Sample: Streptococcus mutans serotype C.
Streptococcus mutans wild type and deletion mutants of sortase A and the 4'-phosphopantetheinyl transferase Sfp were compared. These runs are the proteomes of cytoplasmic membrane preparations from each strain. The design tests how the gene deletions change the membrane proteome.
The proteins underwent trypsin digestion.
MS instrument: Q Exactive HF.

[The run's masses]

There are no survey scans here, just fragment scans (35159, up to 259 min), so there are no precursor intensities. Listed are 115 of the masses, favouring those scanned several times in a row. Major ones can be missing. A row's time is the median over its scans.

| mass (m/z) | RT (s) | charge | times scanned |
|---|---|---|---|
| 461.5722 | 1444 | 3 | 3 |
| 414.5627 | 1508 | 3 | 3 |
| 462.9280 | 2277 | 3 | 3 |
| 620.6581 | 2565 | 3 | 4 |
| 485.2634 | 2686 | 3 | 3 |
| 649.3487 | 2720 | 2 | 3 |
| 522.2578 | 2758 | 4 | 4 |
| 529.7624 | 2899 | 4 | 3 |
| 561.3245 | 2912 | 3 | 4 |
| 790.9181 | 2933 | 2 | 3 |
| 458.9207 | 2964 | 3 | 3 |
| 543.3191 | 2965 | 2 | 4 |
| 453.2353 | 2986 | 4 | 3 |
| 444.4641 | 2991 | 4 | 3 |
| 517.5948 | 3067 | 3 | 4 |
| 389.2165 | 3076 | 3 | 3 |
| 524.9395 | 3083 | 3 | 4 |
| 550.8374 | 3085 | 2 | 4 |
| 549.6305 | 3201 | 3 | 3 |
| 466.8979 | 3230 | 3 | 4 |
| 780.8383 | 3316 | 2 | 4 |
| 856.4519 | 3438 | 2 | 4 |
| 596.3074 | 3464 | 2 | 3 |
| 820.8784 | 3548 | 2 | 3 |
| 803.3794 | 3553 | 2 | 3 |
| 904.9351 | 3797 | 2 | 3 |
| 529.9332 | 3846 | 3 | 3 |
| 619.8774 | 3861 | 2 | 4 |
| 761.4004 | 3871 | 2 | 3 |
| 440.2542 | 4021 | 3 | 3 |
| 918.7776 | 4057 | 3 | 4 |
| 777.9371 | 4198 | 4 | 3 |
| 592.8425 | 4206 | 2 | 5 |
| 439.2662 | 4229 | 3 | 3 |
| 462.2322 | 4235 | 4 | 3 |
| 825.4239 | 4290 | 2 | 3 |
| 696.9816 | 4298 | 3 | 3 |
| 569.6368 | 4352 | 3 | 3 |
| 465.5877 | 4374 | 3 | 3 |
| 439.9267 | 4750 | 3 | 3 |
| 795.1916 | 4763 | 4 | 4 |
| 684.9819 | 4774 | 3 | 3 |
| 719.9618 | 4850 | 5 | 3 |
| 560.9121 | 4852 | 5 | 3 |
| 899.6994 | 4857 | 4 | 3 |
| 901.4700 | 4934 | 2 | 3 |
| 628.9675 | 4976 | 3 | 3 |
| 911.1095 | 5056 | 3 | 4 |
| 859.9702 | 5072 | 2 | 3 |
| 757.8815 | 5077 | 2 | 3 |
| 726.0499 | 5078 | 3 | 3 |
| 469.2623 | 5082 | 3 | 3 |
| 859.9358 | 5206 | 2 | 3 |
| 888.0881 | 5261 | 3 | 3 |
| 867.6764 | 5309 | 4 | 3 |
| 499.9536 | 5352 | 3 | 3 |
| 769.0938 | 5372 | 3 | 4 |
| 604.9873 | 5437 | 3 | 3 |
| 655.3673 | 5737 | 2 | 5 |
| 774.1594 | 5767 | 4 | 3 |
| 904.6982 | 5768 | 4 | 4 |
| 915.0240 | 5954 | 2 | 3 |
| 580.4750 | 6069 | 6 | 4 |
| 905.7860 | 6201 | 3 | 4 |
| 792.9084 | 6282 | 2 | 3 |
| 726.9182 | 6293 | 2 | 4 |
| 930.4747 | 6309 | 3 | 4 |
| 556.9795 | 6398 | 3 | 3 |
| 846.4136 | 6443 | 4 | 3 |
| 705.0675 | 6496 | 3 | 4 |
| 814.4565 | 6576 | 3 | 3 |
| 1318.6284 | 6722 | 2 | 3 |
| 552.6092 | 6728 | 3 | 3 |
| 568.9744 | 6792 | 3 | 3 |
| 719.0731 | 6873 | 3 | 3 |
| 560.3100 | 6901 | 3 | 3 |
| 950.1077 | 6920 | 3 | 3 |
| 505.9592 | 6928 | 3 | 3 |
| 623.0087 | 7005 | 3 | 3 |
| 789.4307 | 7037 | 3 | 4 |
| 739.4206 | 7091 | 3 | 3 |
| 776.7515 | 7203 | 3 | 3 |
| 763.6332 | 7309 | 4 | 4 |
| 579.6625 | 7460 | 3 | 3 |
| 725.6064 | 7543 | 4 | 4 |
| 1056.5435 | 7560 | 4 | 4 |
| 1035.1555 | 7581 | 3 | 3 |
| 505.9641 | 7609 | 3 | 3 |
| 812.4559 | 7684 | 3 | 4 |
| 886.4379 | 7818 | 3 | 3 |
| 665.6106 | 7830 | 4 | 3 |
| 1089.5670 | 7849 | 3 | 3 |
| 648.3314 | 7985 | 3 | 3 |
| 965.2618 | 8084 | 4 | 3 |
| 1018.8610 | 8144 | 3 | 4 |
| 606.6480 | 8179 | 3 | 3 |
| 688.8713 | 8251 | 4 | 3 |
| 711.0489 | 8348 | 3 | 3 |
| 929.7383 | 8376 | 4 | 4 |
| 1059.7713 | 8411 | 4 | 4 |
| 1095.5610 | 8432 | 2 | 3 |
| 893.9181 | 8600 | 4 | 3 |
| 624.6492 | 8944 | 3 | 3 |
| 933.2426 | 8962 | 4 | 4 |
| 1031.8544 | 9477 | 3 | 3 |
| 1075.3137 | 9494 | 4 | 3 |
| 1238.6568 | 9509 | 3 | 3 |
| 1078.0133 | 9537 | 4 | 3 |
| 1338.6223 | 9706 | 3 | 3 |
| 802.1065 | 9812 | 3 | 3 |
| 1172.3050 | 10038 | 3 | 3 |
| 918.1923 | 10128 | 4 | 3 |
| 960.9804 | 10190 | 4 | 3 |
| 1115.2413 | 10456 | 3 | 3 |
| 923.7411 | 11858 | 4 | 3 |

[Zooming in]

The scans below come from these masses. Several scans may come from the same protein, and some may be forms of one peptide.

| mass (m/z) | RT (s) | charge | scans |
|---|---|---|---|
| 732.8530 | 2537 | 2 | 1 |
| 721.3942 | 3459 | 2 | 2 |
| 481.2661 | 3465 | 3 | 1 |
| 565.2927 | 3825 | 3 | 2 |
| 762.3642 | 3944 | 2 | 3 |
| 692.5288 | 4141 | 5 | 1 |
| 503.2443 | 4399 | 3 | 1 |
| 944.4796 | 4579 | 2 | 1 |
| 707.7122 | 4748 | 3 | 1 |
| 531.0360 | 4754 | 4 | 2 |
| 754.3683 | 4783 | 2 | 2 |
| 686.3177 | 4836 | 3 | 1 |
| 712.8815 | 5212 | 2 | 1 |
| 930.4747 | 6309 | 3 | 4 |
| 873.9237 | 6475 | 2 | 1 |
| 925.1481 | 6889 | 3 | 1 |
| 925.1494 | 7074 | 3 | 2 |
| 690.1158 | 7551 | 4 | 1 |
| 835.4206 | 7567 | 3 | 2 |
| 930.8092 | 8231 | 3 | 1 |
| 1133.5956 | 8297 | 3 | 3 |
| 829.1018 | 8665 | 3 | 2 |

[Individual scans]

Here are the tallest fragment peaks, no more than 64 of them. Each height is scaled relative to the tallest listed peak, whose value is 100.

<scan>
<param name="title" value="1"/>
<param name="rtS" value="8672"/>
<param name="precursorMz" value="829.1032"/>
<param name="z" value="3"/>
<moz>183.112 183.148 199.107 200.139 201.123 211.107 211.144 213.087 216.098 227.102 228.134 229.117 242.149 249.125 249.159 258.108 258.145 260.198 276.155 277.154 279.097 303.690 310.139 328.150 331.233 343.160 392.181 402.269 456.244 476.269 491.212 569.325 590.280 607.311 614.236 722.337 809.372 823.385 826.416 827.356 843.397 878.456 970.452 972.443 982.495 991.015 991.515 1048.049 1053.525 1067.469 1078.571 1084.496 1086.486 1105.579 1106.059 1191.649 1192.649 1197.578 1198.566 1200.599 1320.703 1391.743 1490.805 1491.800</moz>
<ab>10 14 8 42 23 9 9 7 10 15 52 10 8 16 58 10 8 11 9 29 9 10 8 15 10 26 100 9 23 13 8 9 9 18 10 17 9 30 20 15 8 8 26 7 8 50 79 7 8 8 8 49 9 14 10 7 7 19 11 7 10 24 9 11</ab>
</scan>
Suggested sequence: unidentified

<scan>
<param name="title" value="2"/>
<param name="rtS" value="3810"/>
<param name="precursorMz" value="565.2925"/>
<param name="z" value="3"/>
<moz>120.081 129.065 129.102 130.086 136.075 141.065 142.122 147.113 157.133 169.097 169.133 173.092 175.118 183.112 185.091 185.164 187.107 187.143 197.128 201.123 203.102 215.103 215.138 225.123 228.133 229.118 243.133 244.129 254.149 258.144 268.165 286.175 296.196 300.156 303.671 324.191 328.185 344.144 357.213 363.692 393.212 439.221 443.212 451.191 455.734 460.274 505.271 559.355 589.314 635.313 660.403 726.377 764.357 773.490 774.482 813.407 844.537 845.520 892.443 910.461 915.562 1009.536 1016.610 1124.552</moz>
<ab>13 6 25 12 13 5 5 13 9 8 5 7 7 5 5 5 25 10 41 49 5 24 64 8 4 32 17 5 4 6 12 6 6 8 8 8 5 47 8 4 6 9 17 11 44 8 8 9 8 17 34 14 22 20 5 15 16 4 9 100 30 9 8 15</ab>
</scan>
Suggested sequence: ELVDIDVPSHELAEK
Reliability: confident, 99%
Protein: Phenylalanine--tRNA ligase beta subunit (pheT, Q8CWX2)
Peak identities: y8 (910.461) | a2 (215.138) | DID internal (344.144) | y8²⁺ (455.734) | y1-H2O (129.102) | b2 (243.133) | VDID internal (443.212) | PSHELA internal (635.313) | y7 (813.407) | y10 (1124.552) | y6 (726.377) | y1 (147.113) | y1-NH3 (130.086) | PSHE internal (451.191) | b4-H2O (439.221) | y8-H2O (892.443) | y9 (1009.536) | y5 (589.314) | b2-H2O (225.123) | y4 (460.274) | b3-H2O (324.191) | y9²⁺ (505.271) | y2-H2O (258.144) | LVD internal (328.185) | y6²⁺ (363.692)

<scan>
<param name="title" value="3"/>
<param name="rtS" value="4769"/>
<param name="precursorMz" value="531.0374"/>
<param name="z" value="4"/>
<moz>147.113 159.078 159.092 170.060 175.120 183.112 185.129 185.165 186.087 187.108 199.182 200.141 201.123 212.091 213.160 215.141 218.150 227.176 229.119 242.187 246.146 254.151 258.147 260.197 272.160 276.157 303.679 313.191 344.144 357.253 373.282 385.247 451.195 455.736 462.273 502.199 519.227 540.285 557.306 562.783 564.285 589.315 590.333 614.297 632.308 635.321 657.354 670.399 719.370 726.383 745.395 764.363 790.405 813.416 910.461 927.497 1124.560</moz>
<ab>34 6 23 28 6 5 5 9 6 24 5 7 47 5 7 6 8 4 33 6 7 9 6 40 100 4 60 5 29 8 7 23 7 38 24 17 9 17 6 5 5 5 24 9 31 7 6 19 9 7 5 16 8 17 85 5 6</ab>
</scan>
Compared with scan 2, this peptide measures about 427.26 Da heavier. Recurring here: that scan's y1, y5, y6, y7, y8, y8²⁺ and y10. Shifted by that mass: scan 2's b2 to 670.399 (b5 here).
Suggested sequence: WLKELVDIDVPSHELAEK
Reliability: confident, 99%
Protein: Phenylalanine--tRNA ligase beta subunit (pheT, Q8CWX2)
Peak identities: y8 (910.461) | y8²⁺ (455.736) | y1 (147.113) | DID internal (344.144) | immonium W (159.092) | b5 (670.399) | b4-NH3 (540.285) | y7 (813.416) | PSHE internal (451.195) | y6 (726.383) | b4 (557.306) | y10 (1124.560) | y2-H2O (258.147) | y10²⁺ (562.783) | y5 (589.315) | y2 (276.157)

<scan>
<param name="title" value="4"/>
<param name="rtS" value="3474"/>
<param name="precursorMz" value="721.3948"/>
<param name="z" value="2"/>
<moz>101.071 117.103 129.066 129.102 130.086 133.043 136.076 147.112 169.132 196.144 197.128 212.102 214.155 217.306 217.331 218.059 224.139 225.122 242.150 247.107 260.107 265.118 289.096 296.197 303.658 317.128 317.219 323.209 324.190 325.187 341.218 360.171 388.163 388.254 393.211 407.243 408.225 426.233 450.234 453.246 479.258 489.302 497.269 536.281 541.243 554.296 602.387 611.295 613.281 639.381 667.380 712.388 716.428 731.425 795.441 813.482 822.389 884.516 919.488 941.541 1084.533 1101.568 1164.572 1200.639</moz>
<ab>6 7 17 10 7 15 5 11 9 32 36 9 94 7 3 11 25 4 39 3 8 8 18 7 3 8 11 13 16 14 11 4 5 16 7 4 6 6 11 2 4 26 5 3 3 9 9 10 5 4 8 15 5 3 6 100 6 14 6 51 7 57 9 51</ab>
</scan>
Suggested sequence: QIVC(+57.02)GAPNITAGIK
Reliability: confident, 99%
Protein: Phenylalanine--tRNA ligase beta subunit (pheT, Q8CWX2)
Peak identities: y8 (813.482) | a2 (214.155) | y11 (1101.568) | y10 (941.541) | y12 (1200.639) | b2 (242.150) | y5 (489.302) | b2-H2O (224.139) | C(+57.02)GA internal (289.096) | GA internal (129.066) | y4 (388.254) | b3-NH3 (324.190) | parent-H2O²⁺ (712.388) | immonium C(cam) (133.043) | PNI internal (325.187) | y9 (884.516) | b3-H2O (323.209) | y1 (147.112) | C(+57.02)G internal (218.059) | y3 (317.219) | b3 (341.218) | b6-H2O (611.295) | y1-H2O (129.102) | PNITAG internal (554.296) | y6 (602.387) | b12-H2O (1164.572) | PN internal (212.102) | VC(+57.02)G internal (317.128) | VC(+57.02) internal (260.107) | y1-NH3 (130.086) | PNIT internal (426.233) | a1 (101.071) | b8-H2O (822.389) | y7 (716.428) | PNITA internal (497.269) | VC(+57.02)GA internal (388.163) | y8²⁺ (407.243) | b2-NH3 (225.122) | b5-NH3 (541.243)

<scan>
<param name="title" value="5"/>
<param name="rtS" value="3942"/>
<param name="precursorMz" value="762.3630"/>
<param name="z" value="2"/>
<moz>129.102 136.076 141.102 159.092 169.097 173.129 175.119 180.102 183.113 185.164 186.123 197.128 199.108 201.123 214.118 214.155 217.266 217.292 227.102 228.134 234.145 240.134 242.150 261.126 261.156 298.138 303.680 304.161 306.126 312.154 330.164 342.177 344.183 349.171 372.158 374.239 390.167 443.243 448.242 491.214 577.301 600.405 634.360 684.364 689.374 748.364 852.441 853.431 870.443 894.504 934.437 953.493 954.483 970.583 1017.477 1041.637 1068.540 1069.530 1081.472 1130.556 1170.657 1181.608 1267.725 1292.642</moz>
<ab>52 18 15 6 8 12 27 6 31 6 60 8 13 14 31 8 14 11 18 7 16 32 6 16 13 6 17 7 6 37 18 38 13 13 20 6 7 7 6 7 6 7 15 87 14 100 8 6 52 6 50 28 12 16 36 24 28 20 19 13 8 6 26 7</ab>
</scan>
Suggested sequence: VTELM(+15.99)WPM(+15.99)TVER
Reliability: confident, 99%
Protein: a variant or close relative of Phenylalanine--tRNA ligase beta subunit (pheT, Q8CWX2)
Peak identities: y6 (748.364) | y6-CH4SO (684.364) | y7-CH4SO (870.443) | y7 (934.437) | b3-H2O (312.154) | y8-CH4SO (1017.477) | b2-H2O (183.113) | y1 (175.119) | ELM(+15.99)-H2O internal (372.158) | y8 (1081.472) | b3 (330.164) | b2 (201.123) | y9-CH4SO (1130.556) | TEL internal (344.183) | a2 (173.129) | TELM(+15.99) internal (491.214) | y2 (304.161) | b4 (443.243) | ELM(+15.99) internal (390.167) | immonium W (159.092)

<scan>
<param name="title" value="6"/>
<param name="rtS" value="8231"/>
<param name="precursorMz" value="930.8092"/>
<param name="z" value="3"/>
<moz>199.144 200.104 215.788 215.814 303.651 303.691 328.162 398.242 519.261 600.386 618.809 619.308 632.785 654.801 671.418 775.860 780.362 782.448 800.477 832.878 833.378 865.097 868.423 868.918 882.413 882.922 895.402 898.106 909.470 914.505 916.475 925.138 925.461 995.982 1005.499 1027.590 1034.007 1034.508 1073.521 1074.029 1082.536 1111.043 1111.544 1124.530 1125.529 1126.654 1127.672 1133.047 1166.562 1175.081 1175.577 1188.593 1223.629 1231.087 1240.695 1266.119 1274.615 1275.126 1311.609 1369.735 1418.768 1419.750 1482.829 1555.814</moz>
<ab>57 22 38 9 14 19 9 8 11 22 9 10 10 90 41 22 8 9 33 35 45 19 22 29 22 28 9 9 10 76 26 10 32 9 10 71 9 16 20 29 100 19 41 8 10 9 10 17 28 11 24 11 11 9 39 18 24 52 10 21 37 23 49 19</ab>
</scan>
Suggested sequence: unidentified

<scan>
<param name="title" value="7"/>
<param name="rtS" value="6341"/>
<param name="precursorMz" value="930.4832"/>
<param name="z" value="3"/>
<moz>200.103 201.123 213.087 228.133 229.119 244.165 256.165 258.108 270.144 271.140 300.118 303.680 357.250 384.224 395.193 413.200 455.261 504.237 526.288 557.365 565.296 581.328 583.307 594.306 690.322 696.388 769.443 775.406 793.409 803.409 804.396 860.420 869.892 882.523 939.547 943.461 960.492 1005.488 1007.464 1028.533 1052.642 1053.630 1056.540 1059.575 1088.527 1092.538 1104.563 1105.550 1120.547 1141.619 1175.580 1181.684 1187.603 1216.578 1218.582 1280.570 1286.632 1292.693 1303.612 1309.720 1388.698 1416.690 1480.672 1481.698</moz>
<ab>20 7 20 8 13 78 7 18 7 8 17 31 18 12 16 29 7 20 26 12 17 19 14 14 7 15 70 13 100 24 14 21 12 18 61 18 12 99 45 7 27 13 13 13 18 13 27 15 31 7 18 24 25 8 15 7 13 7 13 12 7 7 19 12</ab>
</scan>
Suggested sequence: IRGM(+15.99)ESLGM(+15.99)IC(+57.02)SLQELGLPDSIIPK
Reliability: confident, 99%
Protein: Phenylalanine--tRNA ligase beta subunit (pheT, Q8CWX2)
Peak identities: y2 (244.165) | y7 (769.443) | y9 (939.547) | b9 (1007.464) | b10 (1120.547) | LPDS internal (413.200) | y10 (1052.642) | PDSII internal (526.288) | b7 (803.409) | y11 (1181.684) | b8 (860.420) | b9²⁺ (504.237) | b13 (1480.672) | y3 (357.250) | y8 (882.523) | b9-CH4SO (943.461) | PDS internal (300.118) | b12-CH4SO (1303.612) | b4-NH3²⁺ (229.119) | a7 (775.406) | y12 (1309.720) | y5 (557.365) | b11-CH4SO (1216.578) | y12-NH3 (1292.693) | b11 (1280.570) | b6 (690.322) | b13-CH4SO (1416.690)
Apparently also in the isolation window: ALAQAGFDSVQVVEAQAVPDPDFSTVK, 3+, precursor 930.47. Ions: b3 (256.165) | b4 (384.224) | b5 (455.261) | y5 (581.328) | y7 (793.409) | y9 (1005.488) | y10 (1104.563) | b12 (1187.603)

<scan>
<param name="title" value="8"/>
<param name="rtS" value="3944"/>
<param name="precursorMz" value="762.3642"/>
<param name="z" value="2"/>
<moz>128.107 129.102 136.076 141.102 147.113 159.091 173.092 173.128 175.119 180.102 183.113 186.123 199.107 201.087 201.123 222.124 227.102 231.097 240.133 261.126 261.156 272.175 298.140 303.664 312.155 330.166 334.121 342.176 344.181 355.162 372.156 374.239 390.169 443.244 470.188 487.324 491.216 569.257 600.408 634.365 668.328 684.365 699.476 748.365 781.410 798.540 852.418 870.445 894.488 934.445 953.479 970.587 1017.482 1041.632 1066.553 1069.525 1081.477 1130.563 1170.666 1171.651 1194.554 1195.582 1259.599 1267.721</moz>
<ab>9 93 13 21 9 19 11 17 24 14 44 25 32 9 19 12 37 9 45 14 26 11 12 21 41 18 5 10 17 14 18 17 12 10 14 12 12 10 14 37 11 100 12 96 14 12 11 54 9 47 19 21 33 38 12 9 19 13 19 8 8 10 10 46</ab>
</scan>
Same precursor as scan 5 and at about the same time. Recurring here: that scan's b2, b3, b4, y1, y6, y7 and y8.
Suggested sequence: VTELM(+15.99)WPM(+15.99)TVER
Reliability: confident, 99%
Protein: a variant or close relative of Phenylalanine--tRNA ligase beta subunit (pheT, Q8CWX2)
Peak identities: y6-CH4SO (684.365) | y6 (748.365) | y7-CH4SO (870.445) | y7 (934.445) | b2-H2O (183.113) | b3-H2O (312.155) | y8-CH4SO (1017.482) | y1 (175.119) | b2 (201.123) | immonium W (159.091) | y8 (1081.477) | b3 (330.166) | ELM(+15.99)-H2O internal (372.156) | TEL internal (344.181) | a2 (173.128) | y9-CH4SO (1130.563) | TELM(+15.99) internal (491.216) | ELM(+15.99) internal (390.169) | b4 (443.244) | y10-CH4SO (1259.599) | y9 (1194.554)

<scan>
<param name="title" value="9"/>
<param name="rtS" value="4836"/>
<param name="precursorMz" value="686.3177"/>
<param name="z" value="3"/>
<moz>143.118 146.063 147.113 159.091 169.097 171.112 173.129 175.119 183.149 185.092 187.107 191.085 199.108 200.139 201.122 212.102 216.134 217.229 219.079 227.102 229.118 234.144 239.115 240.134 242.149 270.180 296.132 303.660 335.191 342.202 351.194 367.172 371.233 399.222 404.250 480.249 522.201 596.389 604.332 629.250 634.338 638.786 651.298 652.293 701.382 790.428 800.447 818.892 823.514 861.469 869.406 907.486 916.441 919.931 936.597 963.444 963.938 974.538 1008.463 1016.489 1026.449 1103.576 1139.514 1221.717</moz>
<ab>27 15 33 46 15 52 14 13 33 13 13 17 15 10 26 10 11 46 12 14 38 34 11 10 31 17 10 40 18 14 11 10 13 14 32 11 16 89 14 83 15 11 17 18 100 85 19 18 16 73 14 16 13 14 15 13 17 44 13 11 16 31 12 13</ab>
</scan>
Suggested sequence: MSTTGIEVEGVDVPAEGLSK, carrying a calcium ion in place of two protons (+37.947 Da) at an undetermined site
Reliability: probable, 90%
Protein: Phenylalanine--tRNA ligase beta subunit (pheT, Q8CWX2)
Peak identities: y7 (701.382) | y2 (234.144) | y1 (147.113) | y4 (404.250) | y8 (800.447) | y16²⁺ (818.892) | y19²⁺+i (963.938) | a2 (191.085) | y6 (604.332) | y18²⁺ (919.931) | y17²⁺ (869.406) | y19²⁺ (963.444) | b2 (219.079) | y7²⁺ (351.194) | y2-H2O (216.134)

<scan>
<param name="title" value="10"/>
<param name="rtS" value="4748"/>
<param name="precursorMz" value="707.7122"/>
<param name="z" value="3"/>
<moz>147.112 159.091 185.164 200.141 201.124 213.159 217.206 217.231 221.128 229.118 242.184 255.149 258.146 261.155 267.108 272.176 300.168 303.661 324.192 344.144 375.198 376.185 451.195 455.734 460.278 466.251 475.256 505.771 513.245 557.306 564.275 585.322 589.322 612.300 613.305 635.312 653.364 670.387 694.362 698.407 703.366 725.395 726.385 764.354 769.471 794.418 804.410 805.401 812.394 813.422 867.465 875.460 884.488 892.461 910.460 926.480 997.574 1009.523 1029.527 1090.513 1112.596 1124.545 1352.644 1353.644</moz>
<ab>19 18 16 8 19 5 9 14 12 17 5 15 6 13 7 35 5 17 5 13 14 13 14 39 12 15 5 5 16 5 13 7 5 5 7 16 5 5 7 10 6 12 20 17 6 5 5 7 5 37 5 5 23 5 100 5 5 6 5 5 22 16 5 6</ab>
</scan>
The same neutral mass as scan 3, in a different charge state and at about the same time. Shared peaks include scan 3's b5, y1, y5, y6, y7, y8, y8²⁺ and y10.
Suggested sequence: WLKELVDIDVPSHELAEK
Reliability: confident, 99%
Protein: Phenylalanine--tRNA ligase beta subunit (pheT, Q8CWX2)
Peak identities: y8 (910.460) | y8²⁺ (455.734) | y7 (813.422) | a2 (272.176) | b7 (884.488) | b9 (1112.596) | y6 (726.385) | y1 (147.112) | DI-CO internal (201.124) | immonium W (159.091) | DI internal (229.118) | PSHELA internal (635.312) | y10 (1124.545) | LV-CO internal (185.164) | PSHE internal (451.195) | PSHEL internal (564.275) | DID internal (344.144) | y4 (460.278) | HE internal (267.108) | b6 (769.471) | y2-H2O (258.146) | y12+i (1353.644) | y9 (1009.523) | b5-NH3 (653.364) | y8-H2O (892.461) | b5 (670.387) | b2 (300.168) | LK internal (242.184) | y5 (589.322) | LV internal (213.159) | b4 (557.306) | b8 (997.574) | b7-NH3 (867.465) | y12 (1352.644)

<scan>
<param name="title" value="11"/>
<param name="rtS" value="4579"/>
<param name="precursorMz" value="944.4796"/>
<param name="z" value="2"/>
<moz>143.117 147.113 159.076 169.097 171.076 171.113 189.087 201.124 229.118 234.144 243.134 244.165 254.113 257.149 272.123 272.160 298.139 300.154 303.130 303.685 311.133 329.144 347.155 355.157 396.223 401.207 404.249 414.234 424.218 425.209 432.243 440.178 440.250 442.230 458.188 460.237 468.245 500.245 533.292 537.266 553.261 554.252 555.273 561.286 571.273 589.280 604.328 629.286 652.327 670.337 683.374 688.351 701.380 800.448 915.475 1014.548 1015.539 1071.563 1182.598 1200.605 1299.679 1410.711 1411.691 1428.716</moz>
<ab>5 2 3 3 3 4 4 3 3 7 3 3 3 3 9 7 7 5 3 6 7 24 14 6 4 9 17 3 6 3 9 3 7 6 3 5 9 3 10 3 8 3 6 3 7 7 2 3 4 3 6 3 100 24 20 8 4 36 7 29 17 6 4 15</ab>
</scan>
Against scan 9, the neutral mass is about 168.99 Da lighter. Recurring here: scan 9's y1, y2, y4, y6, y7 and y8.
Suggested sequence: STTGIEVEGVDVPAEGLSK
Reliability: confident, 99%
Protein: Phenylalanine--tRNA ligase beta subunit (pheT, Q8CWX2)
Peak identities: y7 (701.380) | y11 (1071.563) | y12 (1200.605) | b4-H2O (329.144) | y8 (800.448) | y9 (915.475) | y4 (404.249) | y13 (1299.679) | y14 (1428.716) | b4 (347.155) | y5 (533.292) | a5 (432.243) | PAEGL internal (468.245) | b3-H2O (272.123) | y10 (1014.548) | y12-H2O (1182.598) | b6-H2O (571.273) | y2 (234.144) | b6 (589.280) | TGI internal (272.160) | PAE internal (298.139) | y7-H2O (683.374) | PAEG internal (355.157) | PAEGLS internal (555.273) | y14-H2O (1410.711) | b5-H2O (442.230) | GI-CO internal (143.117) | b5 (460.237) | GIE internal (300.154) | b2 (189.087) | GI internal (171.113) | y14-NH3 (1411.691) | b7 (688.351) | EV internal (229.118) | b2-H2O (171.076) | b7-H2O (670.337) | IE internal (243.134) | LS internal (201.124) | a6 (561.286) | PA internal (169.097) | TG internal (159.076) | y1 (147.113) | y6 (604.328)

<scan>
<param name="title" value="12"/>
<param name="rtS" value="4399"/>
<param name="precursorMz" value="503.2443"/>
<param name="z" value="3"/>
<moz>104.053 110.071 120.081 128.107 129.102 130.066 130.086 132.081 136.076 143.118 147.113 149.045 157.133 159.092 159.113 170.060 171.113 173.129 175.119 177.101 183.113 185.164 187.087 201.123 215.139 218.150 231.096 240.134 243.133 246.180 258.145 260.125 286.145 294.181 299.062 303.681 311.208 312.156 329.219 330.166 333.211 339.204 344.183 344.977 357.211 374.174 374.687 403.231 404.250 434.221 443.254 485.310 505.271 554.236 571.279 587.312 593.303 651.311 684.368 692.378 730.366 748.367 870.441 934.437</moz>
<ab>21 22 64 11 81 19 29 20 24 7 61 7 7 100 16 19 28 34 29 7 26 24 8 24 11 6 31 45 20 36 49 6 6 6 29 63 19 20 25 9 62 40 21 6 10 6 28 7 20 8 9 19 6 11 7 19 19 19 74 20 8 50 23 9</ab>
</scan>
Against scan 5, the neutral mass is about 16.00 Da lighter. Recurring here: scan 5's b2, b3, b4, y1, y6 and y7.
Suggested sequence: VTELMWPM(+15.99)TVER
Reliability: probable, 90%
Protein: a variant or close relative of Phenylalanine--tRNA ligase beta subunit (pheT, Q8CWX2)
Peak identities: immonium W (159.092) | y6-CH4SO (684.368) | y6 (748.367) | a2 (173.129) | y1 (175.119) | y6²⁺ (374.687) | b2-H2O (183.113) | b2 (201.123) | y7-CH4SO (870.441) | immonium M (104.053) | TEL internal (344.183) | b3-H2O (312.156) | y5 (651.311) | y5-CH4SO (587.312) | y7 (934.437) | b4 (443.254) | b3 (330.166) | y6-H2O (730.366) | y3 (403.231) | ELM internal (374.174)

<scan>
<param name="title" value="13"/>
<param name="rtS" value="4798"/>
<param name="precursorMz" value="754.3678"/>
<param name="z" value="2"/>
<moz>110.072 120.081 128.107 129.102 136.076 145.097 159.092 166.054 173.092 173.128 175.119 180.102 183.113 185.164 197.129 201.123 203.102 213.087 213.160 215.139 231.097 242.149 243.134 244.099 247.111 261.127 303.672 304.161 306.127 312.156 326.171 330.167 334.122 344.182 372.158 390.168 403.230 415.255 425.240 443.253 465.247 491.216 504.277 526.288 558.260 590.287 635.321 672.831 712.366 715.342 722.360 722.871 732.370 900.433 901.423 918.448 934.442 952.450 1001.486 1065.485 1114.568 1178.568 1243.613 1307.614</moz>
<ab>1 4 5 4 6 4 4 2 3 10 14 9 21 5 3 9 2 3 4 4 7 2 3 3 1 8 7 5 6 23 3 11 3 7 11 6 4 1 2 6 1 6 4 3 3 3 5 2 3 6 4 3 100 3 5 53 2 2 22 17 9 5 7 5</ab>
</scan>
The same neutral mass as scan 12, in a different charge state, but 7 min later. A modification may sit on another residue here, which would move the fragments between the two sites. Recurring here: scan 12's b2, b3, b4, y1 and y3.
Suggested sequence: VTELM(+15.99)WPMTVER
Reliability: confident, 99%
Protein: a variant or close relative of Phenylalanine--tRNA ligase beta subunit (pheT, Q8CWX2)
Peak identities: y6 (732.370) | y7 (918.448) | b3-H2O (312.156) | y8-CH4SO (1001.486) | b2-H2O (183.113) | y8 (1065.485) | y1 (175.119) | ELM(+15.99)-H2O internal (372.158) | b3 (330.167) | a2 (173.128) | b2 (201.123) | y9-CH4SO (1114.568) | LM(+15.99) internal (261.127) | TE internal (231.097) | y10-CH4SO (1243.613) | TEL internal (344.182) | ELM(+15.99) internal (390.168) | TELM(+15.99) internal (491.216) | b4 (443.253) | y6-NH3 (715.342) | M(+15.99)W-CO internal (306.127) | y7-NH3 (901.423) | y9 (1178.568) | y5 (635.321) | y2 (304.161) | y10 (1307.614) | y4 (504.277) | EL-CO internal (215.139) | immonium W (159.092) | y3 (403.230) | y7-H2O (900.433) | TE-H2O internal (213.087) | TEL-H2O internal (326.171) | M(+15.99)W internal (334.122) | EL internal (243.134) | b5 (590.287) | b6-CH4SO (712.366) | b5-CH4SO (526.288) | PMTVE internal (558.260) | b4-H2O (425.240) | TE-CO internal (203.102) | a4 (415.255)

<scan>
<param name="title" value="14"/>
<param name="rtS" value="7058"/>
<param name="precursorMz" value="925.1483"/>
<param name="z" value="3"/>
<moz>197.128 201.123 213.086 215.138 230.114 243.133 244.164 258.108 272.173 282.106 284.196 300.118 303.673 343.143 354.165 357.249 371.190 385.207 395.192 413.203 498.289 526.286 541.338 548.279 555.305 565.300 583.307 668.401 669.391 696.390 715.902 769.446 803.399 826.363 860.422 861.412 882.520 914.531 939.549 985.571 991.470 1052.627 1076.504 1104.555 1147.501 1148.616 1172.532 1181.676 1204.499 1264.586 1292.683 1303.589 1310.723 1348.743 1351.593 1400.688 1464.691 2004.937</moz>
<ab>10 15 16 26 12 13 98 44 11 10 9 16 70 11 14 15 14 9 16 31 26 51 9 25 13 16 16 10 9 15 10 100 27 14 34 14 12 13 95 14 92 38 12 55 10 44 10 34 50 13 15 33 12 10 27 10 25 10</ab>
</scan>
Against scan 7, this peptide measures about 16.00 Da lighter. Recurring here: that scan's b8, y2, y3, y7, y8, y9, y10 and y11. Moved by the same mass: that scan's b9 to 991.470, b10 to 1104.555, b11 to 1264.586, b13 to 1464.691.
Suggested sequence: IRGM(+15.99)ESLGMIC(+57.02)SLQELGLPDSIIPK
Reliability: confident, 98%
Protein: Phenylalanine--tRNA ligase beta subunit (pheT, Q8CWX2)
Peak identities: y7 (769.446) | y2 (244.164) | y9 (939.549) | b9 (991.470) | b10 (1104.555) | PDSII internal (526.286) | QE internal (258.108) | y10 (1052.627) | b8 (860.422) | y11 (1181.676) | LPDS internal (413.203) | b7 (803.399) | b12 (1351.593) | EL-CO internal (215.138) | b13 (1464.691) | PD internal (213.086) | PDS internal (300.118) | SL internal (201.123) | y3 (357.249) | LQE internal (371.190) | b15²⁺ (861.412) | b11 (1264.586) | EL internal (243.133) | QE-CO internal (230.114) | y8 (882.520) | PDS-H2O internal (282.106) | LGL internal (284.196)
Apparently also in the isolation window: SVLEWLSC(+57.02)EVHPFENKPVMIVGASYYDQGTSR, 4+, precursor 925.45. Ions: y5 (548.279) | y7 (826.363) | y10 (1147.501) | y12 (1303.589)

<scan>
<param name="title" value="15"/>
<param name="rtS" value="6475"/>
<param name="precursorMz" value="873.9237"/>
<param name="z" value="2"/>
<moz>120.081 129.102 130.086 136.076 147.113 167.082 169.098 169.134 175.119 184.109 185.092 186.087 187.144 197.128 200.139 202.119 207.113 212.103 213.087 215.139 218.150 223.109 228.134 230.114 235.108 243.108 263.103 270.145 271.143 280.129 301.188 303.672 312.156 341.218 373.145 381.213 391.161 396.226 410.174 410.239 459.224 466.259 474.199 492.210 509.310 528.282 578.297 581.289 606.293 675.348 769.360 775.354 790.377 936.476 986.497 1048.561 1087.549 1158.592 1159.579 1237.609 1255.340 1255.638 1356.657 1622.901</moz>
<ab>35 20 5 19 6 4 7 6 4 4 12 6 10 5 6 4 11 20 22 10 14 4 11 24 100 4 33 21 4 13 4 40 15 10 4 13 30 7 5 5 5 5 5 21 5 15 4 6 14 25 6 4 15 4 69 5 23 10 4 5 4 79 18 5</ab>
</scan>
Suggested sequence: DFQTPATPVDFFYAK
Reliability: confident, 99%
Protein: a variant or close relative of Phenylalanine--tRNA ligase beta subunit (pheT, Q8CWX2)
Peak identities: a2 (235.108) | y11 (1255.638) | y8 (986.497) | immonium F (120.081) | b2 (263.103) | b3 (391.161) | y5 (675.348) | QT internal (230.114) | y9 (1087.549) | b4 (492.210) | TPA internal (270.145) | y1-H2O (129.102) | QT-H2O internal (212.103) | immonium Y (136.076) | y4 (528.282) | y6 (790.377) | PVD internal (312.156) | y2 (218.150) | PVDFF internal (606.293) | y3 (381.213) | y10 (1158.592) | PA internal (169.098) | PATPVD internal (581.289) | PV-CO internal (169.134) | y1 (147.113) | PVDFFY internal (769.360) | y2-H2O (200.139) | PVDF internal (459.224) | PV internal (197.128) | b4-H2O (474.199) | y1-NH3 (130.086) | DFF internal (410.174) | QT-CO internal (202.119)

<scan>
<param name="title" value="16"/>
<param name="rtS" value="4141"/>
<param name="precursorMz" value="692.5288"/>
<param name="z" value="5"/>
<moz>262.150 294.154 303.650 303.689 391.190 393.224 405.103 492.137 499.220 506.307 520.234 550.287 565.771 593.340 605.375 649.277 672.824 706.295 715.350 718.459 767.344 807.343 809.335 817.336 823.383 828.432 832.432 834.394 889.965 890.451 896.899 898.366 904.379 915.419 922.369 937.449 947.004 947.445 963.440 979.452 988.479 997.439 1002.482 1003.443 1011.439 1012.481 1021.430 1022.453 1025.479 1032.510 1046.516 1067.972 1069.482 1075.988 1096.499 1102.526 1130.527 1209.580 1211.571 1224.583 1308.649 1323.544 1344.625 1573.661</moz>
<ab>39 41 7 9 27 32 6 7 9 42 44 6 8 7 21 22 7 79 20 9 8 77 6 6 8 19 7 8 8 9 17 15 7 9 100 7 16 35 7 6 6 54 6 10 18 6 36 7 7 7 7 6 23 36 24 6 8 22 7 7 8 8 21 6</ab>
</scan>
Suggested sequence: LVVGHVLSC(+57.02)EDVPETHLHLC(+71.04)QVDTGEEESR
Reliability: likely, 70%
Other contenders: something unlisted (unlikely, 30%)
Protein: Phenylalanine--tRNA ligase beta subunit (pheT, Q8CWX2), if the peptide is right
Peak identities: y8 (922.369) | y6 (706.295) | y7 (807.343) | y4 (520.234) | b5 (506.307) | VGH internal (294.154) | y2 (262.150) | y18²⁺ (1075.988) | y9 (1021.430) | VVGH internal (393.224) | y3 (391.190) | y5 (649.277) | b11 (1209.580) | b6 (605.375) | PETHLH internal (715.350) | y9-H2O (1003.443) | b7 (718.459) | y11 (1323.544) | b12 (1308.649) | b25³⁺ (937.449) | SC(+57.02)ED internal (492.137) | y13 (1573.661) | C(+57.02)ED internal (405.103)

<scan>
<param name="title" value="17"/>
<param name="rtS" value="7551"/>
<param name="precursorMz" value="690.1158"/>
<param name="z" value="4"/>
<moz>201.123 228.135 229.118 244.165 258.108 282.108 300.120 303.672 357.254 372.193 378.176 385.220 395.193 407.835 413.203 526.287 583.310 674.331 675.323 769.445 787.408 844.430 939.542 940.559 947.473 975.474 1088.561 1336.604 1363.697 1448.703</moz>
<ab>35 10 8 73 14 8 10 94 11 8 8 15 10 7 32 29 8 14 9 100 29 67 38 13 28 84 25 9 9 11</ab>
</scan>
Against scan 14, the neutral mass is about 15.99 Da lighter. Shared peaks include scan 14's y2, y3, y7 and y9. Moved by the same mass: that scan's b7 to 787.408, b8 to 844.430, b9 to 975.474, b10 to 1088.561, b13 to 1448.703.
Suggested sequence: IRGMESLGMIC(+57.02)SLQELGLPDSIIPK
Reliability: probable, 90%
Protein: Phenylalanine--tRNA ligase beta subunit (pheT, Q8CWX2)
Peak identities: y7 (769.445) | b9 (975.474) | y2 (244.165) | b8 (844.430) | y9 (939.542) | SL internal (201.123) | LPDS internal (413.203) | PDSII internal (526.287) | b7 (787.408) | a9 (947.473) | b10 (1088.561) | y7²⁺ (385.220) | b6 (674.331) | QE internal (258.108) | b13 (1448.703) | y3 (357.254) | PDS internal (300.120) | PDS-H2O internal (282.108)

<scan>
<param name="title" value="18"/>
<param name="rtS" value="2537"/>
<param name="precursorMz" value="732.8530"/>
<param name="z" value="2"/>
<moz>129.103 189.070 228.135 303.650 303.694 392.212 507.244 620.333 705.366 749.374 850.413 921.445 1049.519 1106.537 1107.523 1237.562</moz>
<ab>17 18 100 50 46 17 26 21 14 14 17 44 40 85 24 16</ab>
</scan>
Suggested sequence: AGVMGGAATEIDASSK
Reliability: confident, 99%
Protein: Phenylalanine--tRNA ligase beta subunit (pheT, Q8CWX2)
Peak identities: b3 (228.135) | y12 (1106.537) | y9 (921.445) | y11 (1049.519) | y5 (507.244) | y6 (620.333) | MG internal (189.070) | y8 (850.413) | y4 (392.212) | y1-H2O (129.103) | y13 (1237.562) | y7 (749.374)

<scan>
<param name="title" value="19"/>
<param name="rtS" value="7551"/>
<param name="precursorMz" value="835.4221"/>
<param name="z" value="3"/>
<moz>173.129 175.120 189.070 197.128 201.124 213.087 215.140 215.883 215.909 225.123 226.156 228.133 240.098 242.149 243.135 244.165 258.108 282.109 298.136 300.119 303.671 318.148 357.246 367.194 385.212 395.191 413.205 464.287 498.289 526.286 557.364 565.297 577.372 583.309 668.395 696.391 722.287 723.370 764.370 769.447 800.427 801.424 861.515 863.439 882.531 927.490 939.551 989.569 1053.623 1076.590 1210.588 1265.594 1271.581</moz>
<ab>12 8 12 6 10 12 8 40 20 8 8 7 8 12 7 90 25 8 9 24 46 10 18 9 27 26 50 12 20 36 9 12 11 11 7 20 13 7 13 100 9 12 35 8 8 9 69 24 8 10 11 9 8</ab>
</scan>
Relative to scan 14, the neutral mass is about 269.18 Da lighter. Recurring here: that scan's y2, y3, y7, y8 and y9. Moved by the same mass: scan 14's b9 to 722.287 (b7 here).
Suggested sequence: GMESLGM(+15.99)IC(+57.02)SLQELGLPDSIIPK
Reliability: likely, 75%
Other contenders: GM(+15.99)ESLGMIC(+57.02)SLQELGLPDSIIPK (unlikely, 10%)
The peaks do not settle the modification site.
Protein: Phenylalanine--tRNA ligase beta subunit (pheT, Q8CWX2)
Peak identities for the leading candidate: y7 (769.447) | y2 (244.165) | y9 (939.551) | LPDS internal (413.205) | PDSII internal (526.286) | PDS internal (300.119) | y3 (357.246) | b7 (722.287) | b2 (189.070) | LGM(+15.99) internal (318.148) | y5 (557.364) | y2-H2O (226.156) | PDS-H2O internal (282.109) | y8 (882.531)

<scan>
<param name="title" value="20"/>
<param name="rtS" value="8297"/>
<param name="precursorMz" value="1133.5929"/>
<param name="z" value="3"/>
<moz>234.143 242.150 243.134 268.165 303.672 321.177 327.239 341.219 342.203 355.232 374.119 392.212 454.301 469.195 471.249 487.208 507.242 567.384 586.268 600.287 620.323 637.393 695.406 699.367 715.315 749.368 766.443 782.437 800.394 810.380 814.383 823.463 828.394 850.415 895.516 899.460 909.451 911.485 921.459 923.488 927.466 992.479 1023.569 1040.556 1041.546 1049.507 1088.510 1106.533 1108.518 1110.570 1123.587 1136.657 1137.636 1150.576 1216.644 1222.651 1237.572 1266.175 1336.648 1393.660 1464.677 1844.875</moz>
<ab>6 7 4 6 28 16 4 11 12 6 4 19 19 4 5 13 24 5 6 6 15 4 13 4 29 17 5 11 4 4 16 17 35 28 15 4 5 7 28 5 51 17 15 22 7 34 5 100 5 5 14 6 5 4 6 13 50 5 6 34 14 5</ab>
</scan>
Against scan 18, this peptide measures about 1934.07 Da heavier. Recurring here: scan 18's y5, y6, y7, y8, y9, y11, y12 and y13.
Suggested sequence: DLIEEDLVITVADKPVALAGVMGGAATEIDASSK
Reliability: confident, 99%
Protein: Phenylalanine--tRNA ligase beta subunit (pheT, Q8CWX2)
Peak identities: y12 (1106.533) | b8 (927.466) | y13 (1237.572) | b7 (828.394) | y15 (1393.660) | y11 (1049.507) | b6 (715.315) | y9 (921.459) | y8 (850.415) | y5 (507.242) | b9 (1040.556) | y4 (392.212) | y7 (749.368) | y10 (992.479) | y3 (321.177) | y6 (620.323) | b20-NH3²⁺ (1023.569) | b10-H2O (1123.587) | y16 (1464.677) | b11-H2O (1222.651) | b3 (342.203) | LAGV internal (341.219) | b17²⁺ (911.485) | LAG internal (242.150) | y2 (234.143) | VALA internal (355.232) | y14 (1336.648) | PVA internal (268.165) | b5 (600.287) | b4 (471.249) | b26-H2O²⁺ (1266.175) | y12-H2O (1088.510) | b8-H2O (909.451) | b7-H2O (810.380) | EED internal (374.119) | IE internal (243.134)

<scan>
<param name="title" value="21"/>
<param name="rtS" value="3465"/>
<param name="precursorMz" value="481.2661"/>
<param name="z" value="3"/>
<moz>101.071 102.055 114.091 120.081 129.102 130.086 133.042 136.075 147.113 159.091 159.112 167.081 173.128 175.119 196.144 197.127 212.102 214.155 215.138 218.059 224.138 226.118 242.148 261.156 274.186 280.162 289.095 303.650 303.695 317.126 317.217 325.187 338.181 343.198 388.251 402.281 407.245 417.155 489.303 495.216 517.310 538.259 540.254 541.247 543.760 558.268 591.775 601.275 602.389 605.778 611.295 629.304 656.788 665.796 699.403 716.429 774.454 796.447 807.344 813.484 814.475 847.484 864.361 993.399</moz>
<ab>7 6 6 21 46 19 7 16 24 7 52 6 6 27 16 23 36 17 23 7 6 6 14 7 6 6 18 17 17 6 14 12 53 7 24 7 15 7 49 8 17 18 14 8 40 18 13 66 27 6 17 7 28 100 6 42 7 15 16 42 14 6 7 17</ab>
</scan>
Same neutral mass as scan 4, in a different charge state and at about the same time. Shared peaks include scan 4's y1, y3, y4, y5, y6, y7, y8 and y8²⁺.
Suggested sequence: QIVC(+57.02)GAPNITAGIK
Reliability: confident, 99%
Protein: Phenylalanine--tRNA ligase beta subunit (pheT, Q8CWX2)
Peak identities: y3²⁺ (159.112) | y5 (489.303) | y1-H2O (129.102) | y8 (813.484) | y7 (716.429) | y6 (602.389) | y1 (147.113) | y4 (388.251) | y1-NH3 (130.086) | b5 (558.268) | C(+57.02)GA internal (289.095) | a2 (214.155) | b6-H2O (611.295) | y8-NH3 (796.447) | y8²⁺ (407.245) | b5-H2O (540.254) | b2 (242.148) | y3 (317.217) | PNI internal (325.187) | b5-NH3 (541.247) | a1 (101.071) | immonium C(cam) (133.042) | ITAG internal (343.198) | b6 (629.304) | GAP internal (226.118) | b2-H2O (224.138) | y7-NH3 (699.403) | VC(+57.02)G internal (317.126)

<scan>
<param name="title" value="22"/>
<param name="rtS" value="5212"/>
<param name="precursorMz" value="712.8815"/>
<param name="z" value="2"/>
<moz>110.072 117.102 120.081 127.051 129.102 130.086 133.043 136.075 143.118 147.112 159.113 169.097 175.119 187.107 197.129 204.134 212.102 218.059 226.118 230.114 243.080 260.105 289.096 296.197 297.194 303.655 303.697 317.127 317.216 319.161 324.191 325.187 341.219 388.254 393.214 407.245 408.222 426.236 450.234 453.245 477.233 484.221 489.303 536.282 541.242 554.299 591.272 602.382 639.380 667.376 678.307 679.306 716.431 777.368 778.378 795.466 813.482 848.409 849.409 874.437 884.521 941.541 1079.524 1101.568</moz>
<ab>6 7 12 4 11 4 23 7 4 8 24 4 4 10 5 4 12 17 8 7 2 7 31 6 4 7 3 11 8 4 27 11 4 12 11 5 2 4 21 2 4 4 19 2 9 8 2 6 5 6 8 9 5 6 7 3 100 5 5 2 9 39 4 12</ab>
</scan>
Against scan 4, this peptide measures about 17.03 Da lighter. The peaks in common include that scan's y5, y6, y7, y8, y8²⁺, y9, y10 and y11. Moved by the same mass: scan 4's b3 to 324.191.
Suggested sequence: (-17.03)-QIVC(+57.02)GAPNITAGIK
Reliability: confident, 98%
Protein: Phenylalanine--tRNA ligase beta subunit (pheT, Q8CWX2)
Peak identities: y8 (813.482) | y10 (941.541) | C(+57.02)GA internal (289.096) | b3 (324.191) | immonium C(cam) (133.043) | y5 (489.303) | C(+57.02)G internal (218.059) | y11 (1101.568) | y4 (388.254) | PN internal (212.102) | PNI internal (325.187) | y1-H2O (129.102) | VC(+57.02)G internal (317.127) | y9 (884.521) | b5 (541.242) | y1 (147.112) | GAP internal (226.118) | y3 (317.216) | TAG internal (230.114) | VC(+57.02) internal (260.105) | a3 (296.197) | y6 (602.382) | y8²⁺ (407.245) | a2 (197.129) | y7 (716.431) | y1-NH3 (130.086) | b4 (484.221) | AP internal (169.097) | PNIT internal (426.236) | y8-H2O (795.466)
Apparently also in the isolation window: SVTSGESFFITQAVSNASDGK, 3+, precursor 711.34. Ions: b2 (187.107) | y2 (204.134) | y3 (319.161) | y6 (591.272) | y7 (678.307) | y8 (777.368) | y9 (848.409)

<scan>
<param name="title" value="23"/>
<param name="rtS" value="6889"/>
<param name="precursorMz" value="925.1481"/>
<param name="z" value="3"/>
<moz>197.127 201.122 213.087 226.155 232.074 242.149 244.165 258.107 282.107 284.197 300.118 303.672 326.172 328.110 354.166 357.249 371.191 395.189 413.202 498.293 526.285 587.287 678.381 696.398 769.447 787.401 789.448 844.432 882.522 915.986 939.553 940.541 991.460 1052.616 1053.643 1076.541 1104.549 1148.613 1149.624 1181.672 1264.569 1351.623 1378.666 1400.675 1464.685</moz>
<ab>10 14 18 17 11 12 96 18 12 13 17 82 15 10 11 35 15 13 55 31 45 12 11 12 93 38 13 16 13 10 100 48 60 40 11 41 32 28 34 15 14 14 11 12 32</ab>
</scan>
The same precursor as scan 14, but 3 min earlier. A modification may sit on another residue here, which would move the fragments between the two sites. Shared peaks include that scan's b13, y2, y3, y7, y8, y9, y10 and y11.
Suggested sequence: IRGMESLGM(+15.99)IC(+57.02)SLQELGLPDSIIPK
Reliability: confident, 99%
Protein: Phenylalanine--tRNA ligase beta subunit (pheT, Q8CWX2)
Peak identities: y9 (939.553) | y2 (244.165) | y7 (769.447) | b9 (991.460) | LPDS internal (413.202) | PDSII internal (526.285) | y10 (1052.616) | b7 (787.401) | y3 (357.249) | b10 (1104.549) | b13 (1464.685) | PD internal (213.087) | QE internal (258.107) | PDS internal (300.118) | y2-H2O (226.155) | b8 (844.432) | LQE internal (371.191) | LPD internal (326.172) | y11 (1181.672) | b12 (1351.623) | SL internal (201.122) | b11 (1264.569) | y8 (882.522) | LGL internal (284.197) | PDS-H2O internal (282.107) | LQ internal (242.149) | b5 (587.287)

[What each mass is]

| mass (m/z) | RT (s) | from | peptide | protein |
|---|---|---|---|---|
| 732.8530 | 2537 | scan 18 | AGVMGGAATEIDASSK | pheT |
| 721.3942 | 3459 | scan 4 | QIVC(+57.02)GAPNITAGIK | pheT |
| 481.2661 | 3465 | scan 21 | QIVC(+57.02)GAPNITAGIK | pheT |
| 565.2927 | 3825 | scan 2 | ELVDIDVPSHELAEK | pheT |
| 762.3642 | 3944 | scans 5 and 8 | VTELM(+15.99)WPM(+15.99)TVER | a variant or close relative of pheT |
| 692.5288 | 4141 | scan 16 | LVVGHVLSC(+57.02)EDVPETHLHLC(+71.04)QVDTGEEESR (uncertain) | pheT, if the peptide is right |
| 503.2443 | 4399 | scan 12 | VTELMWPM(+15.99)TVER | a variant or close relative of pheT |
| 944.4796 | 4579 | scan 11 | STTGIEVEGVDVPAEGLSK | pheT |
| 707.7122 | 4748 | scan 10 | WLKELVDIDVPSHELAEK | pheT |
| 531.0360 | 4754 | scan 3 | WLKELVDIDVPSHELAEK | pheT |
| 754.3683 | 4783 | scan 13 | VTELM(+15.99)WPMTVER | a variant or close relative of pheT |
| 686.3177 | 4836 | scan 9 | MSTTGIEVEGVDVPAEGLSK with a calcium ion in place of two protons (+37.947 Da); the site is not settled | pheT |
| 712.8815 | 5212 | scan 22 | (-17.03)-QIVC(+57.02)GAPNITAGIK | pheT |
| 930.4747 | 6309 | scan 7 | IRGM(+15.99)ESLGM(+15.99)IC(+57.02)SLQELGLPDSIIPK | pheT |
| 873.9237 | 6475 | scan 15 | DFQTPATPVDFFYAK | a variant or close relative of pheT |
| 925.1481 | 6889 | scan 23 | IRGMESLGM(+15.99)IC(+57.02)SLQELGLPDSIIPK | pheT |
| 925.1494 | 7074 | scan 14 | IRGM(+15.99)ESLGMIC(+57.02)SLQELGLPDSIIPK | pheT |
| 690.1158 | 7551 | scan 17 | IRGMESLGMIC(+57.02)SLQELGLPDSIIPK | pheT |
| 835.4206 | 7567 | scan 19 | GMESLGM(+15.99)IC(+57.02)SLQELGLPDSIIPK (site uncertain) | pheT |
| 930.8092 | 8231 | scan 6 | unlabelled | - |
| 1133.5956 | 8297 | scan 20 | DLIEEDLVITVADKPVALAGVMGGAATEIDASSK | pheT |
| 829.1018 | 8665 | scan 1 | unlabelled | - |

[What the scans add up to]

- Scans 2, 3, 4, 5, 7, 8, 9, 10, 11, 12, 13, 14, 15, 17, 18, 19, 20, 21, 22 and 23: 11 peptides of Phenylalanine--tRNA ligase beta subunit (pheT, Q8CWX2) or of its close relatives. Scan 16 may belong here too.